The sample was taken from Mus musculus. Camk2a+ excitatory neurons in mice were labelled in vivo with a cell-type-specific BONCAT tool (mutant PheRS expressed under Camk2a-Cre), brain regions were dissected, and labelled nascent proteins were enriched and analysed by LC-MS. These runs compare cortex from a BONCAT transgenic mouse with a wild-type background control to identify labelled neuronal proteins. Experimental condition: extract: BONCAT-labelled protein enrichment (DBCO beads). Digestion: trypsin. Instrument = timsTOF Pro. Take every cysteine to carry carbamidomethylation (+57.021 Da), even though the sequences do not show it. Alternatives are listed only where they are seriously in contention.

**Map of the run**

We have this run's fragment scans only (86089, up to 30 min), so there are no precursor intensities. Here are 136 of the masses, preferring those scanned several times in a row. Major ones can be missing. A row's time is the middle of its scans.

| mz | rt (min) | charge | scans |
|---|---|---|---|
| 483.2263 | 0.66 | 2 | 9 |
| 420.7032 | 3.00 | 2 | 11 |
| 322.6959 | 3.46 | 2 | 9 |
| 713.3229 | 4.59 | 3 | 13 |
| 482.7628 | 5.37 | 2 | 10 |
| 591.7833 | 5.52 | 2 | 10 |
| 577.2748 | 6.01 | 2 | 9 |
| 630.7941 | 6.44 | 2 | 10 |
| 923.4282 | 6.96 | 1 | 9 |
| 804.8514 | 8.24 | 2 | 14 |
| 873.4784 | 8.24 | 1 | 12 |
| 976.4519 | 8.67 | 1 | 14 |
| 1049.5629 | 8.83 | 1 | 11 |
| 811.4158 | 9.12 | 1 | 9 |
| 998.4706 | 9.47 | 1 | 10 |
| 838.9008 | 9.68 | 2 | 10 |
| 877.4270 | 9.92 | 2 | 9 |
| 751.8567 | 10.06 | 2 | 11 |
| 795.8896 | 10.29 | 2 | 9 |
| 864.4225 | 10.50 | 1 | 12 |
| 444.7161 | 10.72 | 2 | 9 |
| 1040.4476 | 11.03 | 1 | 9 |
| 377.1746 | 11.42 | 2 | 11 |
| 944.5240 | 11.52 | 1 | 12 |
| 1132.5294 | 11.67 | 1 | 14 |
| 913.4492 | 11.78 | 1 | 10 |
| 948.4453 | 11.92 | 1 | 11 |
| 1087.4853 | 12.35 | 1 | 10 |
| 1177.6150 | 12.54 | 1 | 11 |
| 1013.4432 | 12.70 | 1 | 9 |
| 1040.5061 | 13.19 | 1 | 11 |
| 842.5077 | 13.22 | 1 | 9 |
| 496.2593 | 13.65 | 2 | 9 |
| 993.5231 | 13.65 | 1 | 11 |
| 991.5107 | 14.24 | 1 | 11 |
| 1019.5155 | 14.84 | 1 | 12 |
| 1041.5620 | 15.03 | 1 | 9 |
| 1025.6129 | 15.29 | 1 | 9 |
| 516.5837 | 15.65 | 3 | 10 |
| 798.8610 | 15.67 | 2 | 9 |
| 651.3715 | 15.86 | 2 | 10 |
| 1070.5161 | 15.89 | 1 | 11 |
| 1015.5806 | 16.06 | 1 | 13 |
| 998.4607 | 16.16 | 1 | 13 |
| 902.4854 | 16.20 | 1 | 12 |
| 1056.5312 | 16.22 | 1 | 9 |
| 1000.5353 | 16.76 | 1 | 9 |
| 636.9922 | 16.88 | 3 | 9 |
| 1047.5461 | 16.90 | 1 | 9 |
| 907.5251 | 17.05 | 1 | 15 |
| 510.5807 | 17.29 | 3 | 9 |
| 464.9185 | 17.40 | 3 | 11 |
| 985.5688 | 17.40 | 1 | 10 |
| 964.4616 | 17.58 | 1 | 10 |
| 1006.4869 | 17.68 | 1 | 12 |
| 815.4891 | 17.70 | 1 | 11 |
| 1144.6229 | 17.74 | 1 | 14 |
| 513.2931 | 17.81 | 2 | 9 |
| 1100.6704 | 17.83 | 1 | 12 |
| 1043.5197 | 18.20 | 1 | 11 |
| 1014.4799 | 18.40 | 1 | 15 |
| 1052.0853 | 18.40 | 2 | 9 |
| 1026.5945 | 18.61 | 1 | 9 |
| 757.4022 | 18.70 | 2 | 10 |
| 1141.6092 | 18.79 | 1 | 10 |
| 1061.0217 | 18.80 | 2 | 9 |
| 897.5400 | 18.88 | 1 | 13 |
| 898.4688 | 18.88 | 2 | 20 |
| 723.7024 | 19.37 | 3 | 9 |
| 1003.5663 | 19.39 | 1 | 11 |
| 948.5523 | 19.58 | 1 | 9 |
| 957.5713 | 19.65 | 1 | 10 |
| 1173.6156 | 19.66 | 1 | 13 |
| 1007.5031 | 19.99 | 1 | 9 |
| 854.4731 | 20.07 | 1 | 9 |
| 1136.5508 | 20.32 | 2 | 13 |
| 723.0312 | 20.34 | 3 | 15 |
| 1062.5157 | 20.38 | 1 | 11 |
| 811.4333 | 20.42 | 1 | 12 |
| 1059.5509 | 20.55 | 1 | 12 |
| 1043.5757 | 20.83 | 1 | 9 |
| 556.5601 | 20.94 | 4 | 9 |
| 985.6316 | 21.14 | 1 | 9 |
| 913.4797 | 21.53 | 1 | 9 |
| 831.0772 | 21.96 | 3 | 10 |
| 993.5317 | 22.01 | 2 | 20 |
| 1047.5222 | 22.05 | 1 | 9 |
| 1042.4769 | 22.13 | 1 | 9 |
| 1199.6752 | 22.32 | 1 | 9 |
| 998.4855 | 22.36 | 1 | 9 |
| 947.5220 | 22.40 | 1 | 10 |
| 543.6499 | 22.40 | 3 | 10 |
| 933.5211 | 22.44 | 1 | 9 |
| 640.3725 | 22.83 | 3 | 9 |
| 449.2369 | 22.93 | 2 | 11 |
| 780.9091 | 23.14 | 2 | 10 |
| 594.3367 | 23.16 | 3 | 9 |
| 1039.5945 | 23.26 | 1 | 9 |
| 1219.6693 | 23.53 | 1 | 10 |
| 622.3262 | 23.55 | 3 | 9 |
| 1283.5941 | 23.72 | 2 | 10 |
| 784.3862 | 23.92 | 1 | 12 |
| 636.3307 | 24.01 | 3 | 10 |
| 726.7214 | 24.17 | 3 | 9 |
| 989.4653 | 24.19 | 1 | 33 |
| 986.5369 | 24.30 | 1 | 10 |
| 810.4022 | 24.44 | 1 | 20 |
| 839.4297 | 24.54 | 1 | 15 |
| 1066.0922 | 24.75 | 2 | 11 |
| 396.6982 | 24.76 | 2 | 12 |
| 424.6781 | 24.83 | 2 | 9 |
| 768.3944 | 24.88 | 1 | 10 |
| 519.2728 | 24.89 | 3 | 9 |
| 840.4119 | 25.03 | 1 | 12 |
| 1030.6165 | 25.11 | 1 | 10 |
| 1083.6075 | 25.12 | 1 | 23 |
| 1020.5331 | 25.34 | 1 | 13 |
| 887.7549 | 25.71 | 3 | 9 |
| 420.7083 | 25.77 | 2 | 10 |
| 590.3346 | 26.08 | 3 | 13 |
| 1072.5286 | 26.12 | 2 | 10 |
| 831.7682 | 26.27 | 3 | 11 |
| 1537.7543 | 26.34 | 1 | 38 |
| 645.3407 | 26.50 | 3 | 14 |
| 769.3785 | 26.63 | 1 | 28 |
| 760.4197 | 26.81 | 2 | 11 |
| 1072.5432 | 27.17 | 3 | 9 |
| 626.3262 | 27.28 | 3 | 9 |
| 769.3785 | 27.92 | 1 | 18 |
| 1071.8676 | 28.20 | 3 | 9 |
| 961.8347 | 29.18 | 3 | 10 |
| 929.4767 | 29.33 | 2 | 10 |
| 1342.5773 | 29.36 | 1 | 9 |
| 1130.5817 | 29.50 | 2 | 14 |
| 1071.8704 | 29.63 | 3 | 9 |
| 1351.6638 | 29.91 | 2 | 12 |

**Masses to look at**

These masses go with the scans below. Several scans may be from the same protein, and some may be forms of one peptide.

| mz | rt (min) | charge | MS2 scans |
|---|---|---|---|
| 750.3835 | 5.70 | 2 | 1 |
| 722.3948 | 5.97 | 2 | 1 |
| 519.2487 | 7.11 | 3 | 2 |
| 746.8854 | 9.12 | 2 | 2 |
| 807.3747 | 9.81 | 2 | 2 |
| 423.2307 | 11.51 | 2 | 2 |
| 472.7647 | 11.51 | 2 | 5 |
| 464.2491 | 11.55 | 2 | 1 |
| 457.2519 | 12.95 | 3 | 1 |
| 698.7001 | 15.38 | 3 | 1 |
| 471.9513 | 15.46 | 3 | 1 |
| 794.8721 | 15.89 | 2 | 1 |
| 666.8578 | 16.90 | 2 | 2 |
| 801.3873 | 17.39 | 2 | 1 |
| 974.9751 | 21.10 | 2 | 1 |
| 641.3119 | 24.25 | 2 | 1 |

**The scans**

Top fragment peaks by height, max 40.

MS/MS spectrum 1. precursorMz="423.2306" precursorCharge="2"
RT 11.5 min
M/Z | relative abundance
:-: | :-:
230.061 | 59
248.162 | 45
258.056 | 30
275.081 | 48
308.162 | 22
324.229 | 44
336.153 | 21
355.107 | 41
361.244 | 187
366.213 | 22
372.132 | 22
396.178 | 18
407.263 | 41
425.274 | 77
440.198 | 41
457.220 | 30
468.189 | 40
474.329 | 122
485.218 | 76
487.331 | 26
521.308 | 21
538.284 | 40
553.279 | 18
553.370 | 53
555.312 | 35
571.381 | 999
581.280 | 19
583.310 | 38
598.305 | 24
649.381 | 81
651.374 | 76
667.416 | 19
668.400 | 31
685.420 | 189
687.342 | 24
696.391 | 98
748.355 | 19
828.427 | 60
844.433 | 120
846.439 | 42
Peaks accounted for: 248.16: y2, 258.06: b2-NH3, 275.08: b2, 324.23: int. PII, 355.11: b3-NH3, 361.24: y3, 372.13: b3, 425.27: int. PIIT, 457.22: a4, 468.19: b4-NH3, 474.33: y4, 485.22: b4, 553.37: y5-H2O, 571.38: y5, 581.28: b5-NH3, 598.31: b5, 667.42: y6-H2O, 668.40: y6-NH3, 685.42: y6
Likeliest peptide: CNPIITK
Confidence in the match: 0.99
From: Heat shock cognate 71 kDa protein (Hspa8, P63017) (or a close relative)

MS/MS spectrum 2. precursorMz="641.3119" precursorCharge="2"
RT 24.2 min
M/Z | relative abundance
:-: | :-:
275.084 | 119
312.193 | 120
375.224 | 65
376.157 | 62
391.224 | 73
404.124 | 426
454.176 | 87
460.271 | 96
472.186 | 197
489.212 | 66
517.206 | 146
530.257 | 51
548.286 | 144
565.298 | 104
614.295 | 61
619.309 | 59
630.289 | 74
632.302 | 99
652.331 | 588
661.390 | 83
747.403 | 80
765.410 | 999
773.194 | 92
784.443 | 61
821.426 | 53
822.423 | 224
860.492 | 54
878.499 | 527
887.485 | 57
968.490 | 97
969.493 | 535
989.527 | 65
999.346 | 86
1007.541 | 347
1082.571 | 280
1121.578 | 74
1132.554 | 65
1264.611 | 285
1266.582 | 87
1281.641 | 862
Peaks accounted for: 275.08: b2, 375.22: y3, 404.12: b3, 489.21: a4, 517.21: b4, 565.30: y4, 630.29: b5, 632.30: parent-H2O^2+, 652.33: y5, 747.40: y6-H2O, 765.41: y6, 860.49: y7-H2O, 878.50: y7, 989.53: y8-H2O, 1007.54: y8, 1121.58: y9
Likeliest peptide: CNEIISW[Trp->Kynurenin]LDK
Confidence in the match: 0.90
From: Heat shock cognate 71 kDa protein (Hspa8, P63017)

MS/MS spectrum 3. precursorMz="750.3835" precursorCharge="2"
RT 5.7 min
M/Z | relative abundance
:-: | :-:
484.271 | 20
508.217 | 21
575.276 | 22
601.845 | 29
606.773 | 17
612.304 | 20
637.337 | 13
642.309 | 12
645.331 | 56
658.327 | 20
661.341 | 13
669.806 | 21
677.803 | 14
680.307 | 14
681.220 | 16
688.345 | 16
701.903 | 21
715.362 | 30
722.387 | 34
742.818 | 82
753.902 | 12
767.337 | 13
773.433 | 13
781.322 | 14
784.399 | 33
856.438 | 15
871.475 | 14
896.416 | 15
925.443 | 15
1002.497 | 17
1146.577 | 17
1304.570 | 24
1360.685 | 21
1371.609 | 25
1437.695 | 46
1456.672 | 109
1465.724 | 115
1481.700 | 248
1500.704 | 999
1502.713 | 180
Peaks accounted for: 645.33: y6, 773.43: y7, 1146.58: y11
Likeliest peptide: APQGTQGSKPAQSSR
Confidence in the match: 0.60
From: Uncharacterized protein C1orf198 homolog (Q8C3W1), if the peptide is right

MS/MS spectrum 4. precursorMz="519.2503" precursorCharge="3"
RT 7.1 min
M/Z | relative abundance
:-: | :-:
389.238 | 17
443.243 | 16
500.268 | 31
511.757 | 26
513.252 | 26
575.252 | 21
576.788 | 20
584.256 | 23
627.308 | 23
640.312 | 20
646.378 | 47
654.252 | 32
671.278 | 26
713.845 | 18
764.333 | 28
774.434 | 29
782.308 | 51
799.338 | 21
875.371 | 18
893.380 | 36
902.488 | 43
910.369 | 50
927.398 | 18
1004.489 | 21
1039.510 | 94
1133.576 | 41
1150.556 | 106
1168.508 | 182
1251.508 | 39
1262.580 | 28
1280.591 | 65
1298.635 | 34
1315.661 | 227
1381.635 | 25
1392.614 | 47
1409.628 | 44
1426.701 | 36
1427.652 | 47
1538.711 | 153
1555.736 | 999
Peaks accounted for: 389.24: y3, 443.24: y7-NH3^2+, 500.27: y4-H2O, 513.25: parent-H2O^3+, 575.25: b9-H2O^2+, 584.26: b9^2+, 646.38: y5, 654.25: b5, 713.85: y11^2+, 774.43: y6, 782.31: b6, 902.49: y7, 910.37: b7, 1262.58: b10-H2O, 1280.59: b10, 1298.64: y10-NH3, 1315.66: y10, 1381.64: a11, 1392.61: b11-NH3, 1409.63: b11, 1426.70: y11, 1555.74: parent
Likeliest peptide: EE[Dehydrated]FEHQQKELEK
Confidence in the match: 0.60
Other candidates: EEFE[Dehydrated]HQQKELEK - 0.15; E[Dehydrated]EFEHQQKELEK - 0.10
From: Heat shock cognate 71 kDa protein (Hspa8, P63017)

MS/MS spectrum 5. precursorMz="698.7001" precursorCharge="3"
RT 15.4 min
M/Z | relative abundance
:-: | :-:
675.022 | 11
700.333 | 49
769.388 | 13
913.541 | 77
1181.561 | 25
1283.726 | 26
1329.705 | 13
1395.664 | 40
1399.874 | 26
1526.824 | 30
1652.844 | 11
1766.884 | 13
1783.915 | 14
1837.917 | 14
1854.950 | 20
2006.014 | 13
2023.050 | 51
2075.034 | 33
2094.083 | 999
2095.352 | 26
Peaks accounted for: 675.02: y20^3+, 913.54: y8, 1181.56: b13, 1283.73: y11, 1526.82: y14, 1652.84: b17, 1766.88: y17-NH3, 1783.92: y17, 1837.92: y18-NH3, 1854.95: y18, 2006.01: y20-NH3, 2023.05: y20, 2094.08: parent
Likeliest peptide: APAAAADAGDVRDPARFPGLR
Confidence in the match: 0.90
From: Uncharacterized protein C1orf198 homolog (Q8C3W1)

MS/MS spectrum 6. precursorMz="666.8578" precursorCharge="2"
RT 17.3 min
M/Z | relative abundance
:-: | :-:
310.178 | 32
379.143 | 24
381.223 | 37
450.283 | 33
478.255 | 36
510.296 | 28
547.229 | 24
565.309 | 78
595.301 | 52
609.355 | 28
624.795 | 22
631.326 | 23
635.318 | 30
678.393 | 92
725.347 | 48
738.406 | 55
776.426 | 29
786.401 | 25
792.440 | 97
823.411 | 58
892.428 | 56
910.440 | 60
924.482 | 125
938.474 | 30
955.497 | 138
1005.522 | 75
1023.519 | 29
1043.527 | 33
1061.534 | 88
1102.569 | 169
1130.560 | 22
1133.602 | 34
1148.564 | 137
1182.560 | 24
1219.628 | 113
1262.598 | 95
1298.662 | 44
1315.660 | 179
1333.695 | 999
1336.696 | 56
Peaks accounted for: 310.18: y2, 510.30: y4, 595.30: b5, 609.36: y5, 738.41: y6, 823.41: b7, 892.43: b8-H2O, 910.44: b8, 924.48: y7, 1005.52: b9-H2O, 1023.52: b9, 1043.53: y8-H2O, 1061.53: y8, 1130.56: y9-H2O, 1148.56: y9, 1219.63: y10
Likeliest peptide: LASHWEVSLYK
Confidence in the match: 0.90
From: Phosphatidylserine decarboxylase proenzyme, mitochondrial (Pisd, Q8BSF4)
Likely interfering peptide: ACFYNLDKFR (2+), giving 379.14: b3, 450.28: y3, 565.31: y4, 678.39: y5, 792.44: y6, 955.50: y7, 1102.57: y8, 1262.60: y9

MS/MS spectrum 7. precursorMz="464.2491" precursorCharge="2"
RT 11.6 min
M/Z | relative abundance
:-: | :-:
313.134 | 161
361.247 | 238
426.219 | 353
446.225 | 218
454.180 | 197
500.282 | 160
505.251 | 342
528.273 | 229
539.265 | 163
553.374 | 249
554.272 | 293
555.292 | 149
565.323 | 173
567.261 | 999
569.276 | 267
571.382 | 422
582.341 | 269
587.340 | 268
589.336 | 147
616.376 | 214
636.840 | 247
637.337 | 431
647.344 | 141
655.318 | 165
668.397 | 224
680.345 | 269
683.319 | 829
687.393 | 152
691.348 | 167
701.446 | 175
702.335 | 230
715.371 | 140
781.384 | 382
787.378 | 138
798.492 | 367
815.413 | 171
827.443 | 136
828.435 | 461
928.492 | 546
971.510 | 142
Against scan 1, the neutral mass is about 82.04 Da heavier. Shared peaks include that scan's y3 and y5. Moved by the same mass: scan 1's b3 to 454.18 (b4 here), b4 to 567.26 (b5 here), b5 to 680.35 (b6 here).
Peaks accounted for: 361.25: y3, 454.18: b4, 539.27: a5, 553.37: y5-H2O, 567.26: b5, 571.38: y5, 668.40: y6, 680.35: b6, 781.38: b7, 828.44: y7
Likeliest peptide: VCN[Ammonia-loss]PIITK
Confidence in the match: 0.75
From: Heat shock cognate 71 kDa protein (Hspa8, P63017), if the peptide is right

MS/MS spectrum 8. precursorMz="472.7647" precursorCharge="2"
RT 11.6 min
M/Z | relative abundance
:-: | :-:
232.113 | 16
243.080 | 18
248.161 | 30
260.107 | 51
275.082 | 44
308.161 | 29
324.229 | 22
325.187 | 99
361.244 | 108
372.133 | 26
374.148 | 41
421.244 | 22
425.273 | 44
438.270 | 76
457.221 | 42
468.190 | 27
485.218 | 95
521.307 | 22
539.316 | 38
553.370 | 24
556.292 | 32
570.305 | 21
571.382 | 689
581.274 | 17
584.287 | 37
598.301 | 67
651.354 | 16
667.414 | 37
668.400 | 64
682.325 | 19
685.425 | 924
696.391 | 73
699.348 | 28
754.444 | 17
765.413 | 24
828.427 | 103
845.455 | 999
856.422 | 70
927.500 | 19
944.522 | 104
Against scan 1, the neutral mass is about 99.07 Da heavier. The peaks in common include scan 1's y2, y3, y5 and y6. Moved by the same mass: scan 1's b2 to 374.15 (b3 here), b4 to 584.29 (b5 here).
Peaks accounted for: 232.11: a2, 248.16: y2, 260.11: b2, 275.08: int. CN, 324.23: int. PII, 325.19: int. NPI, 361.24: y3, 372.13: int. CNP, 374.15: b3, 425.27: int. PIIT, 438.27: int. NPII, 485.22: int. CNPI, 553.37: y5-H2O, 556.29: a5, 571.38: y5, 584.29: b5, 667.41: y6-H2O, 668.40: y6-NH3, 685.43: y6, 828.43: y7-NH3, 845.46: y7, 944.52: parent
Likeliest peptide: VCNPIITK
Confidence in the match: 0.99
From: Heat shock cognate 71 kDa protein (Hspa8, P63017)

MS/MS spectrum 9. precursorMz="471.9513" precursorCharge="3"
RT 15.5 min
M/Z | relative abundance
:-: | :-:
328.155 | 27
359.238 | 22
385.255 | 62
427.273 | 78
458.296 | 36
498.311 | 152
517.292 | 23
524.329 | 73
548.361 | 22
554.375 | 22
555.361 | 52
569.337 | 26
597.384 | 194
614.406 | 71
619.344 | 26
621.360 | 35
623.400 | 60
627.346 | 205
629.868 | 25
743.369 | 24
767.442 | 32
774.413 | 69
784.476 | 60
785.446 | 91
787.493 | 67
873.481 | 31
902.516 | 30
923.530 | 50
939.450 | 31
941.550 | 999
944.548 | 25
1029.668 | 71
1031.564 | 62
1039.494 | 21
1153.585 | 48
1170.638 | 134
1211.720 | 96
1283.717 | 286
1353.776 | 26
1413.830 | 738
Peaks accounted for: 385.26: y3, 524.33: y4-NH3, 623.40: y5-NH3, 627.35: b5, 774.41: b6, 787.49: y6, 873.48: b7, 902.52: y7, 1031.56: y8, 1170.64: y9-NH3, 1283.72: y10-NH3, 1413.83: parent
Likeliest peptide: LLREDFVRPLR
Confidence in the match: 0.99
From: NFX1-type zinc finger-containing protein 1 (Znfx1, Q8R151)

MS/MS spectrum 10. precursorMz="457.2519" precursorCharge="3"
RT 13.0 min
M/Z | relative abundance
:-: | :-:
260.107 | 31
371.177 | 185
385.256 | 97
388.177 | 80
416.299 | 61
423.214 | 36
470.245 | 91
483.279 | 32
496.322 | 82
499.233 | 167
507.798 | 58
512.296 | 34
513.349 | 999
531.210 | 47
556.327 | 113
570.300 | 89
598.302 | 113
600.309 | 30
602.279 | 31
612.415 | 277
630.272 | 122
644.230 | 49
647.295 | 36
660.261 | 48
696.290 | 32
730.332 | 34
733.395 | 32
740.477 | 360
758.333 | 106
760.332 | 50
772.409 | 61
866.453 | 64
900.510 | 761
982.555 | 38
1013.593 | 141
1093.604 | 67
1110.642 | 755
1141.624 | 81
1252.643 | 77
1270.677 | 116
Peaks accounted for: 260.11: b2, 371.18: int. CPI, 416.30: y3, 470.25: b4, 496.32: y4-NH3, 499.23: int. PICQ, 513.35: y4, 598.30: int. PICQV, 602.28: a5, 612.42: y5, 630.27: b5, 740.48: y6, 758.33: b6, 900.51: y7, 1013.59: y8, 1110.64: y9, 1270.68: y10
Likeliest peptide: VCPICQVPIRK
Confidence in the match: 0.99
From: NFX1-type zinc finger-containing protein 1 (Znfx1, Q8R151)

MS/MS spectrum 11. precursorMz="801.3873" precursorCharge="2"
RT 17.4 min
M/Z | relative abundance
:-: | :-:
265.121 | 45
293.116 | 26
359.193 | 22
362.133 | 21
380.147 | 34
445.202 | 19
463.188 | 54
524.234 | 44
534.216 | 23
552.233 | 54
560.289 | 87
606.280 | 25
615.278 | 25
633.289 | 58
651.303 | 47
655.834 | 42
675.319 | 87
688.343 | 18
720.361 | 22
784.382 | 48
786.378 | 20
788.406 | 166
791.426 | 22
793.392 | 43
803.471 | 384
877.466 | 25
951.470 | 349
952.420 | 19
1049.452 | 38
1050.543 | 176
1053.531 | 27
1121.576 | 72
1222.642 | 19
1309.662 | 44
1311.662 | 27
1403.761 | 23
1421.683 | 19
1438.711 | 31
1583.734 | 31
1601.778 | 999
Peaks accounted for: 265.12: a2, 293.12: b2, 359.19: int. STAV, 362.13: b3-H2O, 380.15: b3, 463.19: b4-H2O, 524.23: a5, 534.22: b5-H2O, 552.23: b5, 560.29: y4, 633.29: b6-H2O, 651.30: b6, 675.32: y5, 788.41: y6, 951.47: y7, 1050.54: y8, 1121.58: y9, 1222.64: y10, 1309.66: y11, 1421.68: y12-NH3, 1438.71: y12, 1601.78: parent
Likeliest peptide: YESTAVYLDTHFR
Confidence in the match: 0.99
From: NFX1-type zinc finger-containing protein 1 (Znfx1, Q8R151)

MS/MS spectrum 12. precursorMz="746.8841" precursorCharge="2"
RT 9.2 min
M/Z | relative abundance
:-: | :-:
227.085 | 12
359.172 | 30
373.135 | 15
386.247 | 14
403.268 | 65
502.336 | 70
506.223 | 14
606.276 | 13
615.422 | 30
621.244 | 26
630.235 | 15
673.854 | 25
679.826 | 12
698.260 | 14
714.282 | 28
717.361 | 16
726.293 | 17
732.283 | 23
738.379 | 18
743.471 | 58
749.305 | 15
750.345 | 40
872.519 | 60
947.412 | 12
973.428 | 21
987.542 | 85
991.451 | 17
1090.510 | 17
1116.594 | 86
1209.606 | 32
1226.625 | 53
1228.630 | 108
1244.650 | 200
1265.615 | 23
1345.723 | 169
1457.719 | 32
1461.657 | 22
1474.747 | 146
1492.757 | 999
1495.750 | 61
Peaks accounted for: 359.17: b3-H2O, 373.14: int. QED, 386.25: y3-NH3, 403.27: y3, 502.34: y4, 506.22: b4, 615.42: y5, 621.24: b5, 732.28: b6-H2O, 738.38: parent-NH3^2+, 743.47: y6, 872.52: y7, 973.43: b8-H2O, 987.54: y8, 991.45: b8, 1090.51: b9, 1116.59: y9, 1226.63: y10-H2O, 1244.65: y10
Likeliest peptide: FTQEDEQLVQKK
Confidence in the match: 0.99
From: NFX1-type zinc finger-containing protein 1 (Znfx1, Q8R151)

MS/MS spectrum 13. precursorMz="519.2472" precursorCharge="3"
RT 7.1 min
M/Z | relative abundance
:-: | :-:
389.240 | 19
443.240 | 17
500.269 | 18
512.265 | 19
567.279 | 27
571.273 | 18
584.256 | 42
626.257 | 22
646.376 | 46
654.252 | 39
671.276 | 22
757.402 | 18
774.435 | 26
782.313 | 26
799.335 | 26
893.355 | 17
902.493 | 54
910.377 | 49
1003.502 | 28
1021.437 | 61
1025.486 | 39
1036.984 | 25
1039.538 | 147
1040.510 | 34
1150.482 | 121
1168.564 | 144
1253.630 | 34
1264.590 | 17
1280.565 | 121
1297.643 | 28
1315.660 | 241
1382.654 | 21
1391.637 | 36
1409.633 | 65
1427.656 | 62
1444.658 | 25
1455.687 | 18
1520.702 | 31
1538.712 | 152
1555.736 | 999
Peaks accounted for: 389.24: y3, 443.24: y7-NH3^2+, 500.27: y4-H2O, 584.26: b9^2+, 626.26: a5, 646.38: y5, 654.25: b5, 757.40: y6-NH3, 774.44: y6, 782.31: b6, 902.49: y7, 910.38: b7, 1021.44: b8-NH3, 1150.48: b9-NH3, 1297.64: y10-H2O, 1315.66: y10, 1409.63: b11, 1555.74: parent
Likeliest peptide: E[Dehydrated]EFEHQQKELEK
Confidence in the match: 0.30
Other candidates: EE[Dehydrated]FEHQQKELEK - 0.30; EEFE[Dehydrated]HQQKELEK - 0.30
From: Heat shock cognate 71 kDa protein (Hspa8, P63017)

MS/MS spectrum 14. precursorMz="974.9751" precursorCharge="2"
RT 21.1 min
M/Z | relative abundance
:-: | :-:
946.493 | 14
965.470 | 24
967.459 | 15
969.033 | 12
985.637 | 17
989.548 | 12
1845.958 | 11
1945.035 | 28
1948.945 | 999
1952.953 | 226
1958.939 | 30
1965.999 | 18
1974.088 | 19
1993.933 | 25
Peaks accounted for: 1948.95: parent
Likeliest peptide: CNEIISWLDKNQTAEK
Confidence in the match: 0.60
From: Heat shock cognate 71 kDa protein (Hspa8, P63017), if the peptide is right

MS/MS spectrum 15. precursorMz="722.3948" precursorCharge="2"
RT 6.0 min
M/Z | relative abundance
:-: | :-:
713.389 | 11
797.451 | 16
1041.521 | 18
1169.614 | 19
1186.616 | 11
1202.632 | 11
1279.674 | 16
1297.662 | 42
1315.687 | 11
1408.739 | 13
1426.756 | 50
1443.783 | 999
Peaks accounted for: 713.39: parent-H2O^2+, 797.45: b7, 1041.52: b9, 1169.61: b10, 1202.63: y10, 1279.67: b11-H2O, 1297.66: b11, 1443.78: parent
Likeliest peptide: LQGK[Dimethyl]INDEDKQK
Confidence in the match: 0.35
From: Heat shock cognate 71 kDa protein (Hspa8, P63017), if the peptide is right

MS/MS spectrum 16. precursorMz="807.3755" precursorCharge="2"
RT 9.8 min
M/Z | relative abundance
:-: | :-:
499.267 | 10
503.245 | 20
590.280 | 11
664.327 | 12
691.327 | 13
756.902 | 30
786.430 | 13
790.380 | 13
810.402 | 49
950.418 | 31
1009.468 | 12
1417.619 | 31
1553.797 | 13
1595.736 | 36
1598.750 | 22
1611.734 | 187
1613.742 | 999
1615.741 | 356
Peaks accounted for: 503.25: y5, 590.28: y6, 664.33: b6, 691.33: y7, 790.38: y8, 950.42: y9, 1417.62: y13, 1613.74: parent
Likeliest peptide: PVCGLHCVTSPSDGK
Confidence in the match: 0.90
From: Phosphatidylserine decarboxylase proenzyme, mitochondrial (Pisd, Q8BSF4)

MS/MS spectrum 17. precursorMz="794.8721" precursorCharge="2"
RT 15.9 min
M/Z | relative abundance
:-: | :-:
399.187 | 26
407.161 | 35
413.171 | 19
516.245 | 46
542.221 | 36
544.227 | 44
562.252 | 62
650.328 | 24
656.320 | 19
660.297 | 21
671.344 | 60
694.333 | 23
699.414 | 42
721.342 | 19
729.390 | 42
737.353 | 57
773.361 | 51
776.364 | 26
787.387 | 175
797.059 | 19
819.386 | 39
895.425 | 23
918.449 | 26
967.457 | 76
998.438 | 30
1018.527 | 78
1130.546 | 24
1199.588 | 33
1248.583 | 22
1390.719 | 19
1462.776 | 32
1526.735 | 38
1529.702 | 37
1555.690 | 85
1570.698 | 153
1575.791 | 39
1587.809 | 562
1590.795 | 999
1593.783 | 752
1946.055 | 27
Peaks accounted for: none made
Likeliest peptide: unknown

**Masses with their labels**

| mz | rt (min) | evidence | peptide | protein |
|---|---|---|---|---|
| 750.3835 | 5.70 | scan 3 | APQGTQGSKPAQSSR (uncertain) | Uncharacterized protein C1orf198 homolog (Q8C3W1), if the peptide is right |
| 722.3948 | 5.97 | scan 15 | LQGK[Dimethyl]INDEDKQK (only a guess) | Hspa8, if the peptide is right |
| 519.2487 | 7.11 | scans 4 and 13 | EE[Dehydrated]FEHQQKELEK (site uncertain) | Hspa8 |
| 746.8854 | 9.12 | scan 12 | FTQEDEQLVQKK | Znfx1 |
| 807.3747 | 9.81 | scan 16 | PVCGLHCVTSPSDGK | Pisd |
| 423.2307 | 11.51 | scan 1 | CNPIITK | Hspa8 (or a close relative) |
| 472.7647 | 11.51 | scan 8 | VCNPIITK | Hspa8 |
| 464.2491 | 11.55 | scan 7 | VCN[Ammonia-loss]PIITK (uncertain) | Hspa8, if the peptide is right |
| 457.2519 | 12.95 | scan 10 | VCPICQVPIRK | Znfx1 |
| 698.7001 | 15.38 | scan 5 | APAAAADAGDVRDPARFPGLR | Uncharacterized protein C1orf198 homolog (Q8C3W1) |
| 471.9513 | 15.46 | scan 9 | LLREDFVRPLR | Znfx1 |
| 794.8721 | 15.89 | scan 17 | no label | - |
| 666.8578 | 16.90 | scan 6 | LASHWEVSLYK | Pisd |
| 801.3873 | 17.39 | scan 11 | YESTAVYLDTHFR | Znfx1 |
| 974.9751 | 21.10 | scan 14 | CNEIISWLDKNQTAEK (uncertain) | Hspa8, if the peptide is right |
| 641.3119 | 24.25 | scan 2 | CNEIISW[Trp->Kynurenin]LDK | Hspa8 |

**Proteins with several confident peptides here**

- Scans 1, 2, 4, 8 and 13: 4 peptides of Heat shock cognate 71 kDa protein (Hspa8, P63017). These scans cover residues 574-583 and 590-609 of its 646 residues. 1 of the peptides could also come from a close relative. Scans 7, 14 and 15 may belong here too.
- Scans 6 and 16: 2 peptides of Phosphatidylserine decarboxylase proenzyme, mitochondrial (Pisd, Q8BSF4). These scans cover residues 99-109 and 176-190 of its 406 residues.
- Scans 9, 10, 11 and 12: 4 peptides of NFX1-type zinc finger-containing protein 1 (Znfx1, Q8R151). These scans cover residues 355-378, 1610-1620 and 1792-1803 of its 1909 residues.